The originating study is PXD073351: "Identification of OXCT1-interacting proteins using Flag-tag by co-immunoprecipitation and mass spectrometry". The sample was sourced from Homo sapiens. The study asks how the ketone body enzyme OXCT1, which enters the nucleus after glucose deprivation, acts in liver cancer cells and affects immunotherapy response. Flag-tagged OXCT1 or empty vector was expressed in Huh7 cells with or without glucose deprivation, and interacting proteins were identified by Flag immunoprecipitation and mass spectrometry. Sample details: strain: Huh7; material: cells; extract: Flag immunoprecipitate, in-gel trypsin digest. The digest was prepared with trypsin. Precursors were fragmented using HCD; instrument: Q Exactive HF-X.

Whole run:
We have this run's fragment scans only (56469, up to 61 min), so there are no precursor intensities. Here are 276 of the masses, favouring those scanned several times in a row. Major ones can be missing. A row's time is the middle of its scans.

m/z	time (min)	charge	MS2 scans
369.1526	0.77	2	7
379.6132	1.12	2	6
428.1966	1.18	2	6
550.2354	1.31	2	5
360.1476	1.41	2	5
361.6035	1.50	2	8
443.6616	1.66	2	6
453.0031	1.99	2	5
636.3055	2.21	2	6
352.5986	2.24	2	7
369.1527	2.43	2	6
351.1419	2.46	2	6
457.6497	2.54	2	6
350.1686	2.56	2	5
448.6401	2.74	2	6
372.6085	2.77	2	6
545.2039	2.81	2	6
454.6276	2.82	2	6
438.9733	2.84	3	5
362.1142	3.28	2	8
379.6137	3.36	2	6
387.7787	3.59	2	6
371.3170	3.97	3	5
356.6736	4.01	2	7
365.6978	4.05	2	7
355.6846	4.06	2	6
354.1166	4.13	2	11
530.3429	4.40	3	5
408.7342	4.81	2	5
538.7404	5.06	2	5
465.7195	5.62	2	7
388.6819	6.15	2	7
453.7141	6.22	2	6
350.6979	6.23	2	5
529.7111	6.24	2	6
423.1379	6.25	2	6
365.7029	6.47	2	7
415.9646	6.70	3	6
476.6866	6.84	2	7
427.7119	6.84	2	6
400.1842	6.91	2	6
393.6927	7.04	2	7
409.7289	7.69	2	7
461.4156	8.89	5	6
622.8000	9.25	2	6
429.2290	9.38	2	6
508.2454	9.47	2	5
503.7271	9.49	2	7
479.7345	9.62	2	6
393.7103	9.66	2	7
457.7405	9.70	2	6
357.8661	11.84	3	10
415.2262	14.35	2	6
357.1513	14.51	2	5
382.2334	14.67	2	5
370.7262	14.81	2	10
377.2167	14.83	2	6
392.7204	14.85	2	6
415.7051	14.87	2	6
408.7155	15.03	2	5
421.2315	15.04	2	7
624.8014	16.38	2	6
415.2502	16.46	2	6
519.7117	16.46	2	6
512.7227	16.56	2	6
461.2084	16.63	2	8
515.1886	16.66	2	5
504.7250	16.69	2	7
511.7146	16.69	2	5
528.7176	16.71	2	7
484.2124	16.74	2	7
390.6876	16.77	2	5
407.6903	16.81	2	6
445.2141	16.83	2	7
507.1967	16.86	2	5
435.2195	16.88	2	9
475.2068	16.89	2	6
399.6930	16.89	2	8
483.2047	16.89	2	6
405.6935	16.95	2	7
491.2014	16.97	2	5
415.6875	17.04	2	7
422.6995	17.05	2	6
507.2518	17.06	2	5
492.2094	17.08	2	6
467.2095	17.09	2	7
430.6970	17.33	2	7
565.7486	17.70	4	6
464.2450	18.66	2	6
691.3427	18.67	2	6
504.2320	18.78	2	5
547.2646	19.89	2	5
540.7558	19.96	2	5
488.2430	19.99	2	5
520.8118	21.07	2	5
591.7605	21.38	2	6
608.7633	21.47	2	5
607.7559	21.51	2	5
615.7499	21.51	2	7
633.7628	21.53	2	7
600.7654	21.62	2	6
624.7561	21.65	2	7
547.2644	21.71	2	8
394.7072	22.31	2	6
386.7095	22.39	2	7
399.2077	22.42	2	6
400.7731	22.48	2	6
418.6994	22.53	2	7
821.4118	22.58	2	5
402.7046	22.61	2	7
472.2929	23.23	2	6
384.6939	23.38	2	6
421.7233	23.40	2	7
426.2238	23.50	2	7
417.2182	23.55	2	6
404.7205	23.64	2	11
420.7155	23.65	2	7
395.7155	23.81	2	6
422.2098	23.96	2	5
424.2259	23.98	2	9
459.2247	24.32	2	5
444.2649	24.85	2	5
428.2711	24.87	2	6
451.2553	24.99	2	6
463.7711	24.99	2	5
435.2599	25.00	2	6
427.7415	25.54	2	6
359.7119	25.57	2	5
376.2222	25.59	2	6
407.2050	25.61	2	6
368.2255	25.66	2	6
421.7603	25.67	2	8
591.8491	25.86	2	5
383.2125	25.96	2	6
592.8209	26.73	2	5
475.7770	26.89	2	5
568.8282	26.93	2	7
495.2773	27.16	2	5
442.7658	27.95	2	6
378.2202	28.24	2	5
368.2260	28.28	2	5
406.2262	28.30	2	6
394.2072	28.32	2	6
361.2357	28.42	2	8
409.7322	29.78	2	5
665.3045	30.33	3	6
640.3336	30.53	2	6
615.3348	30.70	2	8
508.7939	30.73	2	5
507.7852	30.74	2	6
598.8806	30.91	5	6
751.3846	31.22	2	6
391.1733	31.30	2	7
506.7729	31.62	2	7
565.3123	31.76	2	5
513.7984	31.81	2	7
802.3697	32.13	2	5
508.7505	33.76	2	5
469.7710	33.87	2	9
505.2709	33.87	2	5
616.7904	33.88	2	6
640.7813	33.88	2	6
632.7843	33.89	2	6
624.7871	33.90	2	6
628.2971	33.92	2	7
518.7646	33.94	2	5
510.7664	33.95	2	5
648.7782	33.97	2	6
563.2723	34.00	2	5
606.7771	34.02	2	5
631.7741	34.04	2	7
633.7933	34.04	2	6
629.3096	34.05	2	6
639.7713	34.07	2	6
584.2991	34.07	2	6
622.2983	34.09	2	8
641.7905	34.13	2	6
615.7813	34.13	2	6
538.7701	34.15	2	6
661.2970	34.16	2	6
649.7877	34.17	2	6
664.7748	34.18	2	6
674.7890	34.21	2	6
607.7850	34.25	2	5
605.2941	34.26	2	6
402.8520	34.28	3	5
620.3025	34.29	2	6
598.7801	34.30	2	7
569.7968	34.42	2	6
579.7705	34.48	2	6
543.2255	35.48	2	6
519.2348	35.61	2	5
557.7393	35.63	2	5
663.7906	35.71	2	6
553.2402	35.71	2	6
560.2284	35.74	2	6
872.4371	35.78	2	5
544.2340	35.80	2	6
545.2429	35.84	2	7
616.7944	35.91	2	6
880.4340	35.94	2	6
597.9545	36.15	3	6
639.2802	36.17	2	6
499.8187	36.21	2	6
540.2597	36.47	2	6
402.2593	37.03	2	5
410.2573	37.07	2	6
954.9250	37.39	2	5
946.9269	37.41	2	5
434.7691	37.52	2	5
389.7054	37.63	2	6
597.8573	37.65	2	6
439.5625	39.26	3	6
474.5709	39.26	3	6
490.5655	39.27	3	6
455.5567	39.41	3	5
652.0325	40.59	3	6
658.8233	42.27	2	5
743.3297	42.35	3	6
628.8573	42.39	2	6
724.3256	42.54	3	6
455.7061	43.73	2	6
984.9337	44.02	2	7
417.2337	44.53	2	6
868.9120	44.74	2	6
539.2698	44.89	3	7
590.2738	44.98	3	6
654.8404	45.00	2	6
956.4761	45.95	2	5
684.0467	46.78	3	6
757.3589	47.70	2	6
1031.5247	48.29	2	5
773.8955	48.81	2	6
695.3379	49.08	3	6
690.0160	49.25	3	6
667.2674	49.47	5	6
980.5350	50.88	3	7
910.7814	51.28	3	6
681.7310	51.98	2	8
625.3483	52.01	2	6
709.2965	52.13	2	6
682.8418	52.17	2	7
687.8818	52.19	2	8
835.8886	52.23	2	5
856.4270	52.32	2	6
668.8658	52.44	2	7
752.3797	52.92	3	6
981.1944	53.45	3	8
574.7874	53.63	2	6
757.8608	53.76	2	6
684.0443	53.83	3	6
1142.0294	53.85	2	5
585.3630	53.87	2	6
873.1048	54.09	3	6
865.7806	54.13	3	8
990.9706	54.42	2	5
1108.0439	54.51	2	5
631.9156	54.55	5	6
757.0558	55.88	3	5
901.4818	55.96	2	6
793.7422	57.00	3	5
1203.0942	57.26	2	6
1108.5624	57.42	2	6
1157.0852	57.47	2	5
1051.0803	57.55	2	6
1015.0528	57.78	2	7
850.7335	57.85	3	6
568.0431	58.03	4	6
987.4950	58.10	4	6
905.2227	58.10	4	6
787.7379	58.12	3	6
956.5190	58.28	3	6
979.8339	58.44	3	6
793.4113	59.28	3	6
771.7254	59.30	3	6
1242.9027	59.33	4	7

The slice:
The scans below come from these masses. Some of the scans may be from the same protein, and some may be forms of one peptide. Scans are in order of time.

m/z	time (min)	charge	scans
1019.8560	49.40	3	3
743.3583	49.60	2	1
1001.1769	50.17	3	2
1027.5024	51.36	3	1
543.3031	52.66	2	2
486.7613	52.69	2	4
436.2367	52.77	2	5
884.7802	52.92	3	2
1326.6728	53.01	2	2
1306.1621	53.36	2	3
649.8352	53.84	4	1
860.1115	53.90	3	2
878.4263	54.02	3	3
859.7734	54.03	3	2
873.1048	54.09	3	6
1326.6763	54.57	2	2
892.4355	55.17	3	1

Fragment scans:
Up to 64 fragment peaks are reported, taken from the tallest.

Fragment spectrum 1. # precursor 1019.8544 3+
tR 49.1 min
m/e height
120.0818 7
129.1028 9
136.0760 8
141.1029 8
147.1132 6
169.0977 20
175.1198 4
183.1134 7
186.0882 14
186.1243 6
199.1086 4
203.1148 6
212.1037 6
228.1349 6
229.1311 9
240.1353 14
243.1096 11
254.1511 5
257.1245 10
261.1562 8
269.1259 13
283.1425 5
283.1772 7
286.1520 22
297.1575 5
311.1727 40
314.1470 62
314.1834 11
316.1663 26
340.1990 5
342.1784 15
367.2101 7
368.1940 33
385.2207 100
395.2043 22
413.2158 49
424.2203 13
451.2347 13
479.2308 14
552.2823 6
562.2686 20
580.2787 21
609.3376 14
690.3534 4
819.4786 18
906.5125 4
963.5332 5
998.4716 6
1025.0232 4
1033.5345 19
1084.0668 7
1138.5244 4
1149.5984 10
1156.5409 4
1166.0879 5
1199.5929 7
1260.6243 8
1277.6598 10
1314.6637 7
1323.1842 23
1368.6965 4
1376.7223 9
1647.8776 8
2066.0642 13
What each peak is: 147.1132: y1, 261.1562: y2, 424.2203: y3, 609.3376: y4, 819.4786: y6, 906.5125: y7, 963.5332: y8, 1149.5984: y10, 1277.6598: y11, 1376.7223: y12, 1647.8776: y15, 2066.0642: y19, 1033.5345: y19++, 1084.0668: y20++, 1323.1842: y24++, 186.0882: b3, 257.1245: b4, 314.1470: b5, 413.2158: b6, 129.1028: y1-H2O, 1260.6243: y11-NH3, 1025.0232: y19-NH3++, 1314.6637: y24-NH3++, 395.2043: b6-H2O, 229.1311: a4, 286.1520: a5, 385.2207: a6, 141.1029: PA-CO internal, 169.0977: PA internal, 199.1086: TP internal, 228.1349: VQ internal, 243.1096: GGAG internal, 254.1511: GVP internal, 316.1663: PAF internal, 479.2308: PAFY internal, 580.2787: PAFYT internal, 120.0818: imm. F, 136.0760: imm. Y
ID: AGGAGVPAFYTPTGYGTLVQEGGSPIK[Carbamidomethyl]YNK (prob. 90%)
Protein: Succinyl-CoA:3-ketoacid coenzyme A transferase 1, mitochondrial (OXCT1, P55809)

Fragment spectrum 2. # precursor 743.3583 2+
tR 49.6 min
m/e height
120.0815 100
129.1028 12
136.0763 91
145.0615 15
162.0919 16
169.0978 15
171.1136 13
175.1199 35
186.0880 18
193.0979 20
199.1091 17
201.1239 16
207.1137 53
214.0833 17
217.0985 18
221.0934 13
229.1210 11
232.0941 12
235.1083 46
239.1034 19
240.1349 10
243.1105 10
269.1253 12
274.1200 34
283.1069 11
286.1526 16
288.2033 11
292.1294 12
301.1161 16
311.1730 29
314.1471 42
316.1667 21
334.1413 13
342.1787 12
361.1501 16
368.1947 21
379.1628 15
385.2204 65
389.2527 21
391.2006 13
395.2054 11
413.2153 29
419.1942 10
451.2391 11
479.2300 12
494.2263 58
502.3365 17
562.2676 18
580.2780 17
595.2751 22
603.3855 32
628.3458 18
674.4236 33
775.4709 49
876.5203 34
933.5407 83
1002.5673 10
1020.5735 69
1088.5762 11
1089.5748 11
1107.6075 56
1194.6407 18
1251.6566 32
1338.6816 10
Against scan 1, this peptide measures about 1571.84 Da lighter. Recurring here: scan 1's b3, b5 and b6. Moved by the same mass: scan 1's y19 to 494.2263 (y5 here).
What each peak is: 239.1034: y2, 494.2263: y5, 595.2751: y6, 186.0880: b3, 314.1471: b5, 413.2153: b6, 221.0934: y2-H2O, 379.1628: y4-H2O, 395.2054: b6-H2O, 286.1526: a5, 385.2204: a6, 243.1105: GGAG internal, 316.1667: PAF internal, 419.1942: PTGY internal, 479.2300: PAFY internal, 580.2780: PAFYT internal, 120.0815: imm. F, 136.0763: imm. Y
ID: AGGAGVPAFYTPTGYG (prob. 90%)
Protein: Succinyl-CoA:3-ketoacid coenzyme A transferase 1, mitochondrial (OXCT1, P55809) (or a close relative)

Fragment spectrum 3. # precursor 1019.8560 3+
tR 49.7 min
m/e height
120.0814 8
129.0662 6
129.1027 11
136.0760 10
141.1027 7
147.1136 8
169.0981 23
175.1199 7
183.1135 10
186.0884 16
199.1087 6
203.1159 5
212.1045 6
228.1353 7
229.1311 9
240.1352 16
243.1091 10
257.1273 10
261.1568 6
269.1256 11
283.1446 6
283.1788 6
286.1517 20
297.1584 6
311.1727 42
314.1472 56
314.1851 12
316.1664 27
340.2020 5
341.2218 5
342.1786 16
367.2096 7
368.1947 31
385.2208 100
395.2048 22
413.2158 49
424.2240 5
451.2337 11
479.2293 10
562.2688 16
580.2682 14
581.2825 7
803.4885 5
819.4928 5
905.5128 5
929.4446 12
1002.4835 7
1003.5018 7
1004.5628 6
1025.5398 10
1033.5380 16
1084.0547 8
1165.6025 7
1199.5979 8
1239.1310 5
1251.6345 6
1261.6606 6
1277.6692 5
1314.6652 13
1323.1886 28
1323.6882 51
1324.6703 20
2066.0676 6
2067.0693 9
What each peak is: 147.1136: y1, 261.1568: y2, 424.2240: y3, 1277.6692: y11, 2066.0676: y19, 1033.5380: y19++, 1084.0547: y20++, 1165.6025: y21++, 1239.1310: y22++, 1323.1886: y24++, 129.0662: b2, 186.0884: b3, 257.1273: b4, 314.1472: b5, 413.2158: b6, 129.1027: y1-H2O, 1314.6652: y24-NH3++, 395.2048: b6-H2O, 229.1311: a4, 286.1517: a5, 385.2208: a6, 228.1353: AGV internal, 243.1091: GGAG internal, 316.1664: PAF internal, 341.2218: LVQ internal, 479.2293: PAFY internal, 120.0814: imm. F, 136.0760: imm. Y, 1323.6882: y24++ 13C, 2067.0693: y19 13C
ID: AGGAGVPAFYTPTGYGTLVQEGGSPIK[Carbamidomethyl]YNK (prob. 25%); AGGAGVPAFYTPTGYGTLVQE[Carbamidomethyl]GGSPIKYNK (prob. 10%); none of these (prob. 65%)
The site of the modification is ambiguous.
Protein: Succinyl-CoA:3-ketoacid coenzyme A transferase 1, mitochondrial (OXCT1, P55809), if the peptide is right

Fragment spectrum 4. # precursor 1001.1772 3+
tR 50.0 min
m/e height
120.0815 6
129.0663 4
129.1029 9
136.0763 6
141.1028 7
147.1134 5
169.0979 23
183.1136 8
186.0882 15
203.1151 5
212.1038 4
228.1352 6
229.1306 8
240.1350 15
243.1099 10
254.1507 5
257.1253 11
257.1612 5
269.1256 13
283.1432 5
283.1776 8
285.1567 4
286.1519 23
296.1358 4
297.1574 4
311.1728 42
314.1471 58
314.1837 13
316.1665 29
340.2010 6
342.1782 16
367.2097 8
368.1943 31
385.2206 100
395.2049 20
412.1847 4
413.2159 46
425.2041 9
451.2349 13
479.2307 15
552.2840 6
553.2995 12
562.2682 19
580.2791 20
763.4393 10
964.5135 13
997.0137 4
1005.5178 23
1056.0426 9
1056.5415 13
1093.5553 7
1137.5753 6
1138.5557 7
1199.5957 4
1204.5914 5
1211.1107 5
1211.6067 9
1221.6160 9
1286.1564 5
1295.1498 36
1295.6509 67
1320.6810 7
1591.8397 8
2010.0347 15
Relative to scan 1, this peptide measures about 56.03 Da lighter. The peaks in common include scan 1's b3, b4, b5, b6 and y1. Shifted by that mass: that scan's y4 to 553.2995, y6 to 763.4393, y10 to 1093.5553, y11 to 1221.6160, y12 to 1320.6810.
What each peak is: 147.1134: y1, 425.2041: y3, 553.2995: y4, 763.4393: y6, 964.5135: y9, 1093.5553: y10, 1221.6160: y11, 1320.6810: y12, 1591.8397: y15, 2010.0347: y19, 1005.5178: y19++, 1056.0426: y20++, 1137.5753: y21++, 1211.1107: y22++, 1295.1498: y24++, 129.0663: b2, 186.0882: b3, 257.1253: b4, 314.1471: b5, 413.2159: b6, 129.1029: y1-H2O, 1204.5914: y11-NH3, 1286.1564: y24-H2O++, 296.1358: b5-H2O, 395.2049: b6-H2O, 229.1306: a4, 286.1519: a5, 385.2206: a6, 228.1352: AGV internal, 243.1099: GGAG internal, 254.1507: GVP internal, 285.1567: GAGV internal, 316.1665: PAF internal, 479.2307: PAFY internal, 580.2791: PAFYT internal, 120.0815: imm. F, 136.0763: imm. Y, 1056.5415: y20++ 13C, 1211.6067: y22++ 13C, 1295.6509: y24++ 13C
ID: AGGAGVPAFYTPTGYGTLVQEGGSPIKYN[Deamidated]K (prob. 98%)
Protein: Succinyl-CoA:3-ketoacid coenzyme A transferase 1, mitochondrial (OXCT1, P55809)

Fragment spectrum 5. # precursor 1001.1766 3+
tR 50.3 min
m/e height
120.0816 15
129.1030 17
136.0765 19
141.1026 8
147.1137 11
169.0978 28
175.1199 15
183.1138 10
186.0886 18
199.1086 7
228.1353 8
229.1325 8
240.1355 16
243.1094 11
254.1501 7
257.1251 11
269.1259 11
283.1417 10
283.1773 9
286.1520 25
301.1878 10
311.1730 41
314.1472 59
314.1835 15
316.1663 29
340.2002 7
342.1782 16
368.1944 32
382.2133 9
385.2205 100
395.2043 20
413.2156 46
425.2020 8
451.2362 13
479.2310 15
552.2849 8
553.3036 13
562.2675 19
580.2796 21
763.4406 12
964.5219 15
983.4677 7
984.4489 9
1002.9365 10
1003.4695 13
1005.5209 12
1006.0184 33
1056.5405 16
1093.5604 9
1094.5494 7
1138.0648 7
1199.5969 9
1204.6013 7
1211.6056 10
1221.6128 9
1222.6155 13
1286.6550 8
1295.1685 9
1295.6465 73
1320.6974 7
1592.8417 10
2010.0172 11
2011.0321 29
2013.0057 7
Same precursor as scan 4 and at about the same time. Recurring here: scan 4's y6, y9, y10, y11, y12, y19, y19++ and y24++.
What each peak is: 147.1137: y1, 425.2020: y3, 553.3036: y4, 763.4406: y6, 964.5219: y9, 1093.5604: y10, 1221.6128: y11, 1320.6974: y12, 2010.0172: y19, 1005.5209: y19++, 1295.1685: y24++, 186.0886: b3, 257.1251: b4, 314.1472: b5, 413.2156: b6, 129.1030: y1-H2O, 1204.6013: y11-NH3, 1286.6550: y24-NH3++, 395.2043: b6-H2O, 229.1325: a4, 286.1520: a5, 385.2205: a6, 228.1353: AGV internal, 243.1094: GGAG internal, 254.1501: GVP internal, 316.1663: PAF internal, 479.2310: PAFY internal, 580.2796: PAFYT internal, 120.0816: imm. F, 136.0765: imm. Y, 1222.6155: y11 13C
ID: AGGAGVPAFYTPTGYGTLVQEGGSPIKYN[Deamidated]K (prob. 90%)
Protein: Succinyl-CoA:3-ketoacid coenzyme A transferase 1, mitochondrial (OXCT1, P55809)

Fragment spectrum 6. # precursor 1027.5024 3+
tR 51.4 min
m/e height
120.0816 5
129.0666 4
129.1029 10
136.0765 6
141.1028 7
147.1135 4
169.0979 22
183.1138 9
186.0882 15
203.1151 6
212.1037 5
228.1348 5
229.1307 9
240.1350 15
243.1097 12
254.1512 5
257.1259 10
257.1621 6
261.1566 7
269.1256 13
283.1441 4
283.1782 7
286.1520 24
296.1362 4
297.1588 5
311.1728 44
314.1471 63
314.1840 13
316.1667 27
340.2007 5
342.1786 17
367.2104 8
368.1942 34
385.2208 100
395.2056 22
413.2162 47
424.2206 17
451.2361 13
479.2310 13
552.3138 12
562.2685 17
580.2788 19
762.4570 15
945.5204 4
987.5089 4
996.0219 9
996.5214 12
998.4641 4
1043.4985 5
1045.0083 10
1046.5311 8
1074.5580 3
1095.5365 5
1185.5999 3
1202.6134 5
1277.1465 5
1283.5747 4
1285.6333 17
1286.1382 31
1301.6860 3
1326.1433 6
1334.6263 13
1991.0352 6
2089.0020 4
Against scan 1, this peptide measures about 22.94 Da heavier. Recurring here: scan 1's b3, b4, b5, b6, y1, y2 and y3. Shifted by that mass, divided by the ion's charge: that scan's y19 to 2089.0020, y19++ to 1045.0083, y20++ to 1095.5365.
What each peak is: 147.1135: y1, 261.1566: y2, 424.2206: y3, 552.3138: y4, 762.4570: y6, 1043.4985: y9, 2089.0020: y19, 1045.0083: y19++, 1095.5365: y20++, 129.0666: b2, 186.0882: b3, 257.1259: b4, 314.1471: b5, 413.2162: b6, 129.1029: y1-H2O, 945.5204: y9-H3PO4, 1074.5580: y10-H3PO4, 1202.6134: y11-H3PO4, 1283.5747: y11-NH3, 1301.6860: y12-H3PO4, 1991.0352: y19-H3PO4, 996.0219: y19-H3PO4++, 296.1362: b5-H2O, 395.2056: b6-H2O, 229.1307: a4, 286.1520: a5, 385.2208: a6, 228.1348: AGV internal, 243.1097: GGAG internal, 254.1512: GVP internal, 316.1667: PAF internal, 479.2310: PAFY internal, 580.2788: PAFYT internal, 120.0816: imm. F, 136.0765: imm. Y, 996.5214: y19-H3PO4++ 13C
ID: AGGAGVPAFYTPTGYGTLVQEGGS[Phospho]PIKYNK (prob. 95%)
Protein: Succinyl-CoA:3-ketoacid coenzyme A transferase 1, mitochondrial (OXCT1, P55809)

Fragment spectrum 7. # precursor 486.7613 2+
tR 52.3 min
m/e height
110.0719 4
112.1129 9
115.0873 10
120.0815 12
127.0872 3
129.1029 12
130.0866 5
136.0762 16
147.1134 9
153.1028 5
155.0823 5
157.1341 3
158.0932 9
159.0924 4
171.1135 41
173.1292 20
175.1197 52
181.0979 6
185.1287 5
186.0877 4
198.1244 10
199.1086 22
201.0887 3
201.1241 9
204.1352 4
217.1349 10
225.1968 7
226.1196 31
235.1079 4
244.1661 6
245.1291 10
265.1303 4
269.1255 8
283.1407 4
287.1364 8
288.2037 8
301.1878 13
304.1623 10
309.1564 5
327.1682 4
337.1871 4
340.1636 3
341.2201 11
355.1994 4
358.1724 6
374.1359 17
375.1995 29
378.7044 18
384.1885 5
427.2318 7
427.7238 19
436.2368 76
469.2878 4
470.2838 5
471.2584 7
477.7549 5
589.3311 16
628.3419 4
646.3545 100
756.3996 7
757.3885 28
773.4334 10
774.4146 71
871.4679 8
What each peak is: 175.1197: y1, 304.1623: y2, 375.1995: y3, 589.3311: y5, 646.3545: y6, 774.4146: y7, 871.4679: y8, 436.2368: y8++, 199.1086: b2, 327.1682: b3, 384.1885: b4, 158.0932: y1-NH3, 287.1364: y2-NH3, 358.1724: y3-NH3, 471.2584: y4-NH3, 628.3419: y6-H2O, 756.3996: y7-H2O, 757.3885: y7-NH3, 378.7044: y7-H2O++, 427.2318: y8-H2O++, 427.7238: y8-NH3++, 181.0979: b2-H2O, 309.1564: b3-H2O, 171.1135: a2, 477.7549: precursor-H2O++, 157.1341: LA-CO internal, 185.1287: LA internal, 186.0877: QG internal, 198.1244: PQ-CO internal, 201.0887: AE internal, 226.1196: PQ internal, 283.1407: PQG internal
ID: TPQGTLAER (prob. 99%)
Protein: Succinyl-CoA:3-ketoacid coenzyme A transferase 1, mitochondrial (OXCT1, P55809) (or a close relative)

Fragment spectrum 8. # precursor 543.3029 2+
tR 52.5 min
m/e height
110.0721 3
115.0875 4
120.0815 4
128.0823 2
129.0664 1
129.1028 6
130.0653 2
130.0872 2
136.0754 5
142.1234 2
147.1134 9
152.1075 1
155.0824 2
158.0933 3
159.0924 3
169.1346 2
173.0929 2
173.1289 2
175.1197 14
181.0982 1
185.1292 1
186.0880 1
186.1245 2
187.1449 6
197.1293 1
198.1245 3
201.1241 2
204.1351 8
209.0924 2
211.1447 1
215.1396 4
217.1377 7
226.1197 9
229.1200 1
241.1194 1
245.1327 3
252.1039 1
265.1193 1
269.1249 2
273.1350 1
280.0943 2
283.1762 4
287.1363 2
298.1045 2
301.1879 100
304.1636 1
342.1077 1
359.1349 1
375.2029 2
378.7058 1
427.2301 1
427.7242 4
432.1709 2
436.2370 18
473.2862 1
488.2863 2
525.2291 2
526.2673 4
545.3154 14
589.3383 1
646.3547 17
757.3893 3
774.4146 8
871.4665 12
Compared with scan 7, this peptide measures about 113.08 Da heavier. Recurring here: that scan's y1, y2, y3, y5, y6, y7, y8 and y8++.
What each peak is: 175.1197: y1, 304.1636: y2, 375.2029: y3, 488.2863: y4, 589.3383: y5, 646.3547: y6, 774.4146: y7, 871.4665: y8, 436.2370: y8++, 215.1396: b2, 158.0933: y1-NH3, 287.1363: y2-NH3, 757.3893: y7-NH3, 378.7058: y7-H2O++, 427.2301: y8-H2O++, 427.7242: y8-NH3++, 197.1293: b2-H2O, 187.1449: a2
ID: LTPQGTLAER (prob. 99%)
Protein: Succinyl-CoA:3-ketoacid coenzyme A transferase 1, mitochondrial (OXCT1, P55809) (or a close relative)

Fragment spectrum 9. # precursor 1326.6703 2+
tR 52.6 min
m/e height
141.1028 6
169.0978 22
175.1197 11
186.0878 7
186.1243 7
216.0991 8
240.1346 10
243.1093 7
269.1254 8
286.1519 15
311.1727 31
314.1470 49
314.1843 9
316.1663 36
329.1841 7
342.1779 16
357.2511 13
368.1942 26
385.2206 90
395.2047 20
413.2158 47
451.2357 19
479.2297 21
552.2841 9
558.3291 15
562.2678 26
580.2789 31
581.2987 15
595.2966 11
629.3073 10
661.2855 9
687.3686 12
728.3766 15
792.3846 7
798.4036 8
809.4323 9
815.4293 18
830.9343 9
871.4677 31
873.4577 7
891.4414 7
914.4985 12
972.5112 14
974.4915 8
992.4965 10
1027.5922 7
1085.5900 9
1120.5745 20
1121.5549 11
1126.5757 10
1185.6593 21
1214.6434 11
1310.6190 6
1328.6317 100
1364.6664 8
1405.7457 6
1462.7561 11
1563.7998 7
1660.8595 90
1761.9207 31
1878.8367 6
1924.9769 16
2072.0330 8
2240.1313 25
What each peak is: no assignments
ID: no reliable match

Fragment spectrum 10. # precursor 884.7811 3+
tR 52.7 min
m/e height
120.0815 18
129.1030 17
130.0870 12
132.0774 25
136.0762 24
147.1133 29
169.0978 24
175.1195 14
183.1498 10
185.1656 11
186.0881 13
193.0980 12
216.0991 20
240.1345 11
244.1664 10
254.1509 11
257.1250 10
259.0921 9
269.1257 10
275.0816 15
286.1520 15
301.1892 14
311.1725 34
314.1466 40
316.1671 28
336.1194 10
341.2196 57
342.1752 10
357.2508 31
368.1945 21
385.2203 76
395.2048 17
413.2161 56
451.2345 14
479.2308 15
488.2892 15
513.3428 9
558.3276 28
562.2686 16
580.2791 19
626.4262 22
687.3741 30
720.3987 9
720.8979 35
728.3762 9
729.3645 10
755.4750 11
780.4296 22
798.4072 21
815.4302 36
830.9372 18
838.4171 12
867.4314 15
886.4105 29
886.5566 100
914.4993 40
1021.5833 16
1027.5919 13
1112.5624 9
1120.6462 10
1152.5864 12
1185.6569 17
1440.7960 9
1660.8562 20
What each peak is: no assignments
ID: none found

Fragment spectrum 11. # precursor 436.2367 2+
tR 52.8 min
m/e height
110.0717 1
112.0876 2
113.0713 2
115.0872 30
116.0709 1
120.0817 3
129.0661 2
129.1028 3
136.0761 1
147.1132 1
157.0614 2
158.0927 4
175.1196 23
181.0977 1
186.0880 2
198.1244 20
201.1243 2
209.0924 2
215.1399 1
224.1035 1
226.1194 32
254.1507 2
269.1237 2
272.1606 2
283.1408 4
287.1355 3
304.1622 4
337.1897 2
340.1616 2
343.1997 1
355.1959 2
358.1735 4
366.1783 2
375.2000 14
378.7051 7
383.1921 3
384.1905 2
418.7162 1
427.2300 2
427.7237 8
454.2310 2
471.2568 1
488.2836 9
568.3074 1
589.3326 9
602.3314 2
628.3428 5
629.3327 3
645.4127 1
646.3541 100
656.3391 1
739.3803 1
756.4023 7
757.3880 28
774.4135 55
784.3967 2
Relative to scan 7, the neutral mass is about 101.05 Da lighter. The peaks in common include that scan's y1, y2, y3, y5, y6 and y7. Moved by the same mass: that scan's b3 to 226.1194 (b2 here), b4 to 283.1408 (b3 here).
What each peak is: 175.1196: y1, 304.1622: y2, 375.2000: y3, 488.2836: y4, 589.3326: y5, 646.3541: y6, 774.4135: y7, 226.1194: b2, 283.1408: b3, 384.1905: b4, 568.3074: b6, 158.0927: y1-NH3, 287.1355: y2-NH3, 358.1735: y3-NH3, 471.2568: y4-NH3, 628.3428: y6-H2O, 629.3327: y6-NH3, 756.4023: y7-H2O, 757.3880: y7-NH3, 378.7051: y7-H2O++, 209.0924: b2-NH3, 366.1783: b4-H2O, 198.1244: a2, 427.2300: precursor-H2O++, 427.7237: precursor-NH3++, 186.0880: QG internal, 215.1399: TL internal, 254.1507: GTL-H2O internal, 272.1606: GTL internal, 343.1997: GTLA internal, 112.0876: imm. R-NH3
ID: PQGTLAER (prob. 99%)
Protein: Succinyl-CoA:3-ketoacid coenzyme A transferase 1, mitochondrial (OXCT1, P55809) (or a close relative)

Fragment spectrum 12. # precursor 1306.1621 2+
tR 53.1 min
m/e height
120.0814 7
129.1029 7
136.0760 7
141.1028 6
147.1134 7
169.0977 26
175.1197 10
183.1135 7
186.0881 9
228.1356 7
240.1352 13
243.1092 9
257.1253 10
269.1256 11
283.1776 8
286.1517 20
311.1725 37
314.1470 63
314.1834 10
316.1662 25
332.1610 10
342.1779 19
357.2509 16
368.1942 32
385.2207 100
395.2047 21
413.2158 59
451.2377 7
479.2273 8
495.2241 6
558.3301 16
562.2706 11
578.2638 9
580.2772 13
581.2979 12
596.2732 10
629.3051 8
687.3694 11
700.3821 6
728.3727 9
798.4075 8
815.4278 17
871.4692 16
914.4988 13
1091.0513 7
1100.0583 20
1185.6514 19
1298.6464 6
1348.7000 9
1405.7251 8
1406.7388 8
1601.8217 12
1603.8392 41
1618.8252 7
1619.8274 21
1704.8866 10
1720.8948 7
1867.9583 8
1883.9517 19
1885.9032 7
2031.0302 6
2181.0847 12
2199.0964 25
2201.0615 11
Compared with scan 1, this peptide measures about 446.23 Da lighter. The peaks in common include that scan's b3, b4, b5, b6 and y1. Shifted by that mass, divided by the ion's charge: scan 1's y19 to 1619.8274 (y16 here), y24++ to 1100.0583 (y21++ here).
What each peak is: 147.1134: y1, 357.2509: y3, 558.3301: y6, 687.3694: y7, 815.4278: y8, 914.4988: y9, 1185.6514: y12, 1348.7000: y13, 1405.7251: y14, 1619.8274: y16, 1720.8948: y17, 1883.9517: y18, 2031.0302: y19, 2199.0964: y21, 1100.0583: y21++, 186.0881: b3, 257.1253: b4, 314.1470: b5, 413.2158: b6, 581.2979: b8, 728.3727: b9, 129.1029: y1-H2O, 798.4075: y8-NH3, 1601.8217: y16-H2O, 2181.0847: y21-H2O, 1091.0513: y21-H2O++, 395.2047: b6-H2O, 286.1517: a5, 385.2207: a6, 700.3821: a9, 141.1028: PA-CO internal, 169.0977: PA internal, 228.1356: VQ internal, 243.1092: GGAG internal, 316.1662: PAF internal, 479.2273: PAFY internal, 580.2772: PAFYT internal, 120.0814: imm. F, 136.0760: imm. Y, 1406.7388: y14 13C
ID: AGGAGVPAFYTP[Oxidation]TGYGTLVQEGGSPIK (prob. 70%); none of these (prob. 30%)
Protein: Succinyl-CoA:3-ketoacid coenzyme A transferase 1, mitochondrial (OXCT1, P55809), if the peptide is right

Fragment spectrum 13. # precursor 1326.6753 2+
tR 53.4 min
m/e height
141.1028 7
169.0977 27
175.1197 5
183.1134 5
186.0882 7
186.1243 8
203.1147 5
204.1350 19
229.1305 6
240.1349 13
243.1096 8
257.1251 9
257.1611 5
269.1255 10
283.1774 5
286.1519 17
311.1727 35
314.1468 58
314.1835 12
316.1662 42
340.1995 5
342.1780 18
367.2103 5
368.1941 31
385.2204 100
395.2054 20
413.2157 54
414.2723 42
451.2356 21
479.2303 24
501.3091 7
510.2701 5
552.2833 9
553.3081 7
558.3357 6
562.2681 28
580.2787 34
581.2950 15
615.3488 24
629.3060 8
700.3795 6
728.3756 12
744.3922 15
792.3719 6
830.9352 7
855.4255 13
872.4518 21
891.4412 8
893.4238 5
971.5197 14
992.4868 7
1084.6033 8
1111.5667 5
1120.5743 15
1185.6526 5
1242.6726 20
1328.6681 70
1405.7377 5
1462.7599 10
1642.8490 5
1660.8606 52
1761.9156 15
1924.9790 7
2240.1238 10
What each peak is: no assignments
ID: not identified

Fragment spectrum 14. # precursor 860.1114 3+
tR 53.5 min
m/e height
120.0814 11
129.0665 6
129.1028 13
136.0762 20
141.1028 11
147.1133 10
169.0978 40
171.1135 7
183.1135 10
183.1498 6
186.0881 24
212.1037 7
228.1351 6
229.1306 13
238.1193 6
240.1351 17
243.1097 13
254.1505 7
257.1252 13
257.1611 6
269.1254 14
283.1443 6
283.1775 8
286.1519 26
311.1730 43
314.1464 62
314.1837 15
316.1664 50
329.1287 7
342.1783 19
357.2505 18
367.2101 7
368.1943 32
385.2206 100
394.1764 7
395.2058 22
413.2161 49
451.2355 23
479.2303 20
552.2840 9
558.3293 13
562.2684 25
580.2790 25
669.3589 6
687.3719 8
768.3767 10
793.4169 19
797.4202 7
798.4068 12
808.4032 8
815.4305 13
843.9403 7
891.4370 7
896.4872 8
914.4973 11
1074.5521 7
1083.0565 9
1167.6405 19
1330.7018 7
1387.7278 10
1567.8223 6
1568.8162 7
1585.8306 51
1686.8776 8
What each peak is: no assignments
ID: unknown

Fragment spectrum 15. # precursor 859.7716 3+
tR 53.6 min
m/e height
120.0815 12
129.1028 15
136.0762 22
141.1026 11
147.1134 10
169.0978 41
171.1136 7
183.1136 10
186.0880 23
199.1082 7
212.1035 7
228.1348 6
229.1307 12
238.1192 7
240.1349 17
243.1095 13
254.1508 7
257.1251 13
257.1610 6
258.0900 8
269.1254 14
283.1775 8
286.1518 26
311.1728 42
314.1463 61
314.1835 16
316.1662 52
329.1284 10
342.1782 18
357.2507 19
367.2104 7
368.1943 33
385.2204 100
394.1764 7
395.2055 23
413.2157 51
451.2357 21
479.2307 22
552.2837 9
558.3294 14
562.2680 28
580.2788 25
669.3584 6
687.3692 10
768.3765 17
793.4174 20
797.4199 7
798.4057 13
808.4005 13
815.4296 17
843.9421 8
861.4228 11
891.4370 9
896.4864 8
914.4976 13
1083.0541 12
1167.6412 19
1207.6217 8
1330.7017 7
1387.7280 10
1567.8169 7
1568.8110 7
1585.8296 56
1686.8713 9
What each peak is: no assignments
ID: not identified

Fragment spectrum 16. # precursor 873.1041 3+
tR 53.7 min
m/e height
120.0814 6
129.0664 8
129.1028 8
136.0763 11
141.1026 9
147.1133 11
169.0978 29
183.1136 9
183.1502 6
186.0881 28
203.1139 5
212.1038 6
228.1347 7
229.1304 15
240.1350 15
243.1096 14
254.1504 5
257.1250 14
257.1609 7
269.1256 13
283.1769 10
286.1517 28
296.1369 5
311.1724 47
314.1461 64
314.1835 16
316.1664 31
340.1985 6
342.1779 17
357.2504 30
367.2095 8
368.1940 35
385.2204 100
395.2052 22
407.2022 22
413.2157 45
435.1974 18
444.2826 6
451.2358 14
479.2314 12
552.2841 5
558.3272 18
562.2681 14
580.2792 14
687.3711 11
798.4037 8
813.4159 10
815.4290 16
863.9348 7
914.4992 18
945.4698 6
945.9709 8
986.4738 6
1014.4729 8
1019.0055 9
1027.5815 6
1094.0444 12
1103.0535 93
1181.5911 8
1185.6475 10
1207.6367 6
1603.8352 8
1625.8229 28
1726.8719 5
What each peak is: no assignments
ID: no confident match

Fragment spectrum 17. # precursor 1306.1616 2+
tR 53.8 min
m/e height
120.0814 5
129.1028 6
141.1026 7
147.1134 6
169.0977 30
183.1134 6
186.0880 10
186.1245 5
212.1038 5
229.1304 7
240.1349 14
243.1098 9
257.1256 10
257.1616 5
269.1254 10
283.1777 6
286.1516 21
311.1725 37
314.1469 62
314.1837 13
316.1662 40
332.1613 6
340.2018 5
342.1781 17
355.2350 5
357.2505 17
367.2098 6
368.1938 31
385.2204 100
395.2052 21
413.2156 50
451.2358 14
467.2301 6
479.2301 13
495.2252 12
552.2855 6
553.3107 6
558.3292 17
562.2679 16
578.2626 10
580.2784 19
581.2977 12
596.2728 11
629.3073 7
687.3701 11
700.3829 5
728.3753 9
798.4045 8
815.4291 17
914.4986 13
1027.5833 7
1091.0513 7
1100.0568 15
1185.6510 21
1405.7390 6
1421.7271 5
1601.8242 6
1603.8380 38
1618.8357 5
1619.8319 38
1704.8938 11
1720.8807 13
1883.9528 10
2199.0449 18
Relative to scan 1, this peptide measures about 446.23 Da lighter. Recurring here: that scan's b3, b4, b5, b6 and y1. Moved by the same mass, divided by the ion's charge: that scan's y19 to 1619.8319 (y16 here), y24++ to 1100.0568 (y21++ here).
What each peak is: 147.1134: y1, 357.2505: y3, 558.3292: y6, 687.3701: y7, 815.4291: y8, 914.4986: y9, 1027.5833: y10, 1185.6510: y12, 1405.7390: y14, 1619.8319: y16, 1720.8807: y17, 1883.9528: y18, 1100.0568: y21++, 186.0880: b3, 257.1256: b4, 314.1469: b5, 413.2156: b6, 728.3753: b9, 129.1028: y1-H2O, 798.4045: y8-NH3, 1601.8242: y16-H2O, 1091.0513: y21-H2O++, 395.2052: b6-H2O, 229.1304: a4, 286.1516: a5, 385.2204: a6, 700.3829: a9, 243.1098: GGAG internal, 316.1662: PAF internal, 479.2301: PAFY internal, 580.2784: PAFYT internal, 120.0814: imm. F
ID: AGGAGVPAFYTP[Oxidation]TGYGTLVQEGGSPIK (prob. 70%); none of these (prob. 30%)
Protein: Succinyl-CoA:3-ketoacid coenzyme A transferase 1, mitochondrial (OXCT1, P55809), if the peptide is right

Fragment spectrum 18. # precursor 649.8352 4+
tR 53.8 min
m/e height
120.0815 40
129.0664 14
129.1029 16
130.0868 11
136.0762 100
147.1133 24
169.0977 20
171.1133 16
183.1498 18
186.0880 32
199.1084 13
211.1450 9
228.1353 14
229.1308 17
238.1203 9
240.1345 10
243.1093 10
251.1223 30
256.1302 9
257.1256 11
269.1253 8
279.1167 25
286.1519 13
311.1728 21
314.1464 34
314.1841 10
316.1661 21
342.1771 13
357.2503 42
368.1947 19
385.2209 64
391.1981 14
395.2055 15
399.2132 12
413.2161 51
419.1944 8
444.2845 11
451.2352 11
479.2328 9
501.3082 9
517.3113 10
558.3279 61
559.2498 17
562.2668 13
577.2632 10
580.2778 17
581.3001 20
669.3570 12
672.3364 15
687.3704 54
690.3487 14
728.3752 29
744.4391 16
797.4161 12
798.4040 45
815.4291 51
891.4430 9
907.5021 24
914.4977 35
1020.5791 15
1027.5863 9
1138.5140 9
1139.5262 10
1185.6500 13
What each peak is: 147.1133: y1, 357.2503: y3, 444.2845: y4, 501.3082: y5, 558.3279: y6, 687.3704: y7, 815.4291: y8, 914.4977: y9, 1027.5863: y10, 1185.6500: y12, 129.0664: b2, 186.0880: b3, 257.1256: b4, 314.1464: b5, 413.2161: b6, 728.3752: b9, 891.4430: b10, 129.1029: y1-H2O, 130.0868: y1-NH3, 669.3570: y7-H2O, 797.4161: y8-H2O, 798.4040: y8-NH3, 399.2132: y8-H2O++, 395.2055: b6-H2O, 229.1308: a4, 286.1519: a5, 385.2209: a6, 169.0977: PA internal, 171.1133: TP-CO internal, 183.1498: PI-CO internal, 199.1084: TP internal, 211.1450: PI internal, 228.1353: VQ internal, 238.1203: PTG-H2O internal, 243.1093: GGAG internal, 256.1302: PTG internal, 316.1661: PAF internal, 419.1944: PTGY internal, 479.2328: PAFY internal, 577.2632: PTGYGT internal, 580.2778: PAFYT internal, 120.0815: imm. F, 136.0762: imm. Y
ID: AGGAGVPAFYTPTGYGTLVQEGGSPIK with an M+1 precursor (prob. 99%)
Protein: Succinyl-CoA:3-ketoacid coenzyme A transferase 1, mitochondrial (OXCT1, P55809)

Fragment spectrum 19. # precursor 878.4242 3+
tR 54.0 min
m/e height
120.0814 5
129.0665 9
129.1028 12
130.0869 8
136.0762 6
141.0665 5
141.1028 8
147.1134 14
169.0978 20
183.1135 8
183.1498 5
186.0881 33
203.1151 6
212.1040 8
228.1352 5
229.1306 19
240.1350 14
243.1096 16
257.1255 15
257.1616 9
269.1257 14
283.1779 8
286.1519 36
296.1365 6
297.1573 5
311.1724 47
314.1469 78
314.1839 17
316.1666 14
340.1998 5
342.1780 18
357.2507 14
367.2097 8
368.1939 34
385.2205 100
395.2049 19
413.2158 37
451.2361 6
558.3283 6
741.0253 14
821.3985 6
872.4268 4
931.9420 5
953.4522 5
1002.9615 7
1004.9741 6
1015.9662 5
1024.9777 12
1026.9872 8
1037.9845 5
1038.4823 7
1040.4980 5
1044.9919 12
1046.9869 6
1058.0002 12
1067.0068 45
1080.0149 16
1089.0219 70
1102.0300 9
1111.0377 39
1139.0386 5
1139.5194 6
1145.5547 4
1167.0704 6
What each peak is: 147.1134: y1, 357.2507: y3, 558.3283: y6, 821.3985: y16++, 953.4522: y18++, 1026.9872: y19++, 1111.0377: y21++, 129.0665: b2, 186.0881: b3, 257.1255: b4, 314.1469: b5, 413.2158: b6, 129.1028: y1-H2O, 130.0869: y1-NH3, 1102.0300: y21-H2O++, 296.1365: b5-H2O, 395.2049: b6-H2O, 229.1306: a4, 286.1519: a5, 385.2205: a6, 872.4268: precursor-H2O+++, 228.1352: AGV internal, 243.1096: GGAG internal, 316.1666: PAF internal, 120.0814: imm. F, 136.0762: imm. Y
ID: AGGAGVPAFYTPTGYGTLVQEGGSPIK and a calcium ion in place of two protons (+37.947 Da), position not fixed by the fragments (prob. 40%); none of these (prob. 60%)
Protein: Succinyl-CoA:3-ketoacid coenzyme A transferase 1, mitochondrial (OXCT1, P55809), if the peptide is right

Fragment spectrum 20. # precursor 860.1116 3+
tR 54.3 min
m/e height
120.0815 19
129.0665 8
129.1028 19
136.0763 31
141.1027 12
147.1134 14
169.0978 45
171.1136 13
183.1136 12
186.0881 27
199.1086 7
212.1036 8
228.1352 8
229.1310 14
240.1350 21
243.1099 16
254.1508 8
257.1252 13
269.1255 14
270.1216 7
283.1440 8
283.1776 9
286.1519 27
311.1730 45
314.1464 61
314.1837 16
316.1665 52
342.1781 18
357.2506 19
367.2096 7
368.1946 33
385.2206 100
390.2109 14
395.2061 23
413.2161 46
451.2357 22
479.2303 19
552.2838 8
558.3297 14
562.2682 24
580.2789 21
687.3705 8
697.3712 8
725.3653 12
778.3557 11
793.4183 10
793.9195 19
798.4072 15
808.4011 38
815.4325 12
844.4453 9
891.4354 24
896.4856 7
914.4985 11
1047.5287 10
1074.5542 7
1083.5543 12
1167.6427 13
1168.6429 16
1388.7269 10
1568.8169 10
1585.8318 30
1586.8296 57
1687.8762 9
What each peak is: no assignments
ID: not identified

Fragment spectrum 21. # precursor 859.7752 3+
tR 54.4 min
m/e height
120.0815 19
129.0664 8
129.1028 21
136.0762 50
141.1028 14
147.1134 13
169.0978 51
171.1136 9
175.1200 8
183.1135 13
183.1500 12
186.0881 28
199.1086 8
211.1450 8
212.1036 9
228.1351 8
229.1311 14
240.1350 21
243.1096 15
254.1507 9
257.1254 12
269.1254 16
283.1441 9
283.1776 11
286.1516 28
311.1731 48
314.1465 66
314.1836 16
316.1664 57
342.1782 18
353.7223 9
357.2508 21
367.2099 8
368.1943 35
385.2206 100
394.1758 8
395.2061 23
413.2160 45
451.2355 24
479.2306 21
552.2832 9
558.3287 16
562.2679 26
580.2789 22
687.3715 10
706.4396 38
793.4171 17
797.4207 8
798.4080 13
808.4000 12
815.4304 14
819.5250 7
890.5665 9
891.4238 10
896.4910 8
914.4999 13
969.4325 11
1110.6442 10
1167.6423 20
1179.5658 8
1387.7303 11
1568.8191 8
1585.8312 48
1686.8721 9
Compared with scan 1, the neutral mass is about 480.24 Da lighter. Shared peaks include scan 1's b3, b4, b5, b6 and y1. Shifted by that mass, divided by the ion's charge: scan 1's y15 to 1167.6423 (y12 here), y19 to 1585.8312 (y16 here), y19++ to 793.4171 (y16++ here).
What each peak is: 147.1134: y1, 357.2508: y3, 558.3287: y6, 687.3715: y7, 815.4304: y8, 914.4999: y9, 1167.6423: y12, 1387.7303: y14, 1585.8312: y16, 793.4171: y16++, 1686.8721: y17, 129.0664: b2, 186.0881: b3, 257.1254: b4, 314.1465: b5, 413.2160: b6, 129.1028: y1-H2O, 797.4207: y8-H2O, 798.4080: y8-NH3, 896.4910: y9-H2O, 395.2061: b6-H2O, 229.1311: a4, 286.1516: a5, 385.2206: a6, 228.1351: AGV internal, 243.1096: GGAG internal, 254.1507: GVP internal, 316.1664: PAF internal, 479.2306: PAFY internal, 580.2789: PAFYT internal, 120.0815: imm. F, 136.0762: imm. Y
ID: AGGAGVPAFYTPTGYGT[Dehydrated]LVQEGGSPIK (prob. 85%); none of these (prob. 15%)
Protein: Succinyl-CoA:3-ketoacid coenzyme A transferase 1, mitochondrial (OXCT1, P55809)

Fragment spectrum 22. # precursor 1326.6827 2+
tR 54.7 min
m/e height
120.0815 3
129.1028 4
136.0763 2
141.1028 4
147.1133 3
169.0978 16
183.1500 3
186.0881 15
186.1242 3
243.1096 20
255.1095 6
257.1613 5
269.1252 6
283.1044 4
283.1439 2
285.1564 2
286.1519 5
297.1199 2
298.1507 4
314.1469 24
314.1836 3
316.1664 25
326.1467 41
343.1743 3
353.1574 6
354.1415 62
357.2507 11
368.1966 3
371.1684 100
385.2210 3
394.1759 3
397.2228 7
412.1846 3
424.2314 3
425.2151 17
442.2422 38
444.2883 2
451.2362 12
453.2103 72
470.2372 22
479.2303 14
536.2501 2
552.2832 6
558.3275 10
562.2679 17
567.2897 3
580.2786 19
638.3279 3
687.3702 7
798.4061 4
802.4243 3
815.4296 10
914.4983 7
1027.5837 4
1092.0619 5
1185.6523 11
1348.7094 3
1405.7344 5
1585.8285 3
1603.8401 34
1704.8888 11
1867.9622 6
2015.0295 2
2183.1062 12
Relative to scan 21, this peptide measures about 75.05 Da heavier. Recurring here: that scan's y1, y3, y6, y7, y8 and y9.
What each peak is: 147.1133: y1, 357.2507: y3, 444.2883: y4, 558.3275: y6, 687.3702: y7, 815.4296: y8, 914.4983: y9, 1027.5837: y10, 1185.6523: y12, 1348.7094: y13, 1405.7344: y14, 1603.8401: y16, 802.4243: y16++, 1704.8888: y17, 1867.9622: y18, 2015.0295: y19, 2183.1062: y21, 1092.0619: y21++, 186.0881: b2, 243.1096: b3, 314.1469: b4, 371.1684: b5, 470.2372: b6, 567.2897: b7, 638.3279: b8, 129.1028: y1-H2O, 798.4061: y8-NH3, 1585.8285: y16-H2O, 353.1574: b5-H2O, 286.1519: a4, 343.1743: a5, 442.2422: a6, 141.1028: PA-CO internal, 169.0978: PA internal, 285.1564: GAGV internal, 316.1664: PAF internal, 479.2303: PAFY internal, 580.2786: PAFYT internal, 120.0815: imm. F, 136.0763: imm. Y
ID: [Carbamidomethyl]-AGGAGVPAFYTPTGYGTLVQEGGSPIK (prob. 70%); none of these (prob. 30%)
Protein: Succinyl-CoA:3-ketoacid coenzyme A transferase 1, mitochondrial (OXCT1, P55809), if the peptide is right

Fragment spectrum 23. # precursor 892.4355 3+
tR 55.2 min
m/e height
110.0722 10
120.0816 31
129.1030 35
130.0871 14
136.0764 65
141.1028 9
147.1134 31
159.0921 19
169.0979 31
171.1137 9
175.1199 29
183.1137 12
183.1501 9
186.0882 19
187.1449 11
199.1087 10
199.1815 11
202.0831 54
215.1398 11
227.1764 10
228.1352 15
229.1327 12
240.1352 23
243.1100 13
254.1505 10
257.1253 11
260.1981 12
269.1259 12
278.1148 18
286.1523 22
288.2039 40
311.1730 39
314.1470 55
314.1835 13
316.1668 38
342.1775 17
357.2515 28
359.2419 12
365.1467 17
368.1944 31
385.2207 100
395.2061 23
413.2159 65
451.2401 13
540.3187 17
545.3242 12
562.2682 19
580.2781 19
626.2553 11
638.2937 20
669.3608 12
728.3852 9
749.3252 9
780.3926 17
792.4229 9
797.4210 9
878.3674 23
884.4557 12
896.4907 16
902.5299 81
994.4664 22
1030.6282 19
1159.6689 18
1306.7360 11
Compared with scan 6, this peptide measures about 405.20 Da lighter. Recurring here: scan 6's b3, b4, b5, b6 and y1. Moved by the same mass: scan 6's y6 to 357.2515 (y3 here), y9 to 638.2937 (y6 here).
What each peak is: 147.1134: y1, 260.1981: y2, 357.2515: y3, 638.2937: y6, 994.4664: y9, 186.0882: b3, 257.1253: b4, 314.1470: b5, 413.2159: b6, 129.1030: y1-H2O, 130.0871: y1-NH3, 540.3187: y6-H3PO4, 669.3608: y7-H3PO4, 749.3252: y7-H2O, 797.4210: y8-H3PO4, 878.3674: y8-NH3, 896.4907: y9-H3PO4, 395.2061: b6-H2O, 229.1327: a4, 286.1523: a5, 385.2207: a6, 228.1352: AGV internal, 243.1100: GGAG internal, 254.1505: GVP internal, 278.1148: GYG internal, 316.1668: PAF internal, 580.2781: PAFYT internal, 120.0816: imm. F, 136.0764: imm. Y
ID: AGGAGVPAFYTPTGYGTLVQEGGS[Phospho]PIK (prob. 85%); none of these (prob. 15%)
Protein: Succinyl-CoA:3-ketoacid coenzyme A transferase 1, mitochondrial (OXCT1, P55809)

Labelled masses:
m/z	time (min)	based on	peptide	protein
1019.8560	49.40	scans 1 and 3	AGGAGVPAFYTPTGYGTLVQEGGSPIK[Carbamidomethyl]YNK	OXCT1
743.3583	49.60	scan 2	AGGAGVPAFYTPTGYG	OXCT1 (or a close relative)
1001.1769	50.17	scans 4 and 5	AGGAGVPAFYTPTGYGTLVQEGGSPIKYN[Deamidated]K	OXCT1
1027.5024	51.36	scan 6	AGGAGVPAFYTPTGYGTLVQEGGS[Phospho]PIKYNK	OXCT1
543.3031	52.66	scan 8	LTPQGTLAER	OXCT1 (or a close relative)
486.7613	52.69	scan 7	TPQGTLAER	OXCT1 (or a close relative)
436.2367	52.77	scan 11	PQGTLAER	OXCT1 (or a close relative)
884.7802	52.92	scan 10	no label	-
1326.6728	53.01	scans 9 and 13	no label	-
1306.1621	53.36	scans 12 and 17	AGGAGVPAFYTP[Oxidation]TGYGTLVQEGGSPIK (uncertain)	OXCT1, if the peptide is right
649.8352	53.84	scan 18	AGGAGVPAFYTPTGYGTLVQEGGSPIK with an M+1 precursor	OXCT1
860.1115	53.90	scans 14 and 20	no label	-
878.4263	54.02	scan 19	AGGAGVPAFYTPTGYGTLVQEGGSPIK and a calcium ion in place of two protons (+37.947 Da), position not fixed by the fragments (only a guess)	OXCT1, if the peptide is right
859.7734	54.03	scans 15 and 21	AGGAGVPAFYTPTGYGT[Dehydrated]LVQEGGSPIK	OXCT1
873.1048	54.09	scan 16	no label	-
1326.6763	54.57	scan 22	[Carbamidomethyl]-AGGAGVPAFYTPTGYGTLVQEGGSPIK (uncertain)	OXCT1, if the peptide is right
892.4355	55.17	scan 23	AGGAGVPAFYTPTGYGTLVQEGGS[Phospho]PIK	OXCT1

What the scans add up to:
- Scans 1, 2, 4, 5, 6, 7, 8, 11, 18, 21 and 23: 6 peptides of Succinyl-CoA:3-ketoacid coenzyme A transferase 1, mitochondrial (OXCT1, P55809). These scans cover residues 135-144 and 147-176 of its 520 residues. 4 of the peptides could also come from a close relative. Scans 3, 12, 17, 19 and 22 may belong here too.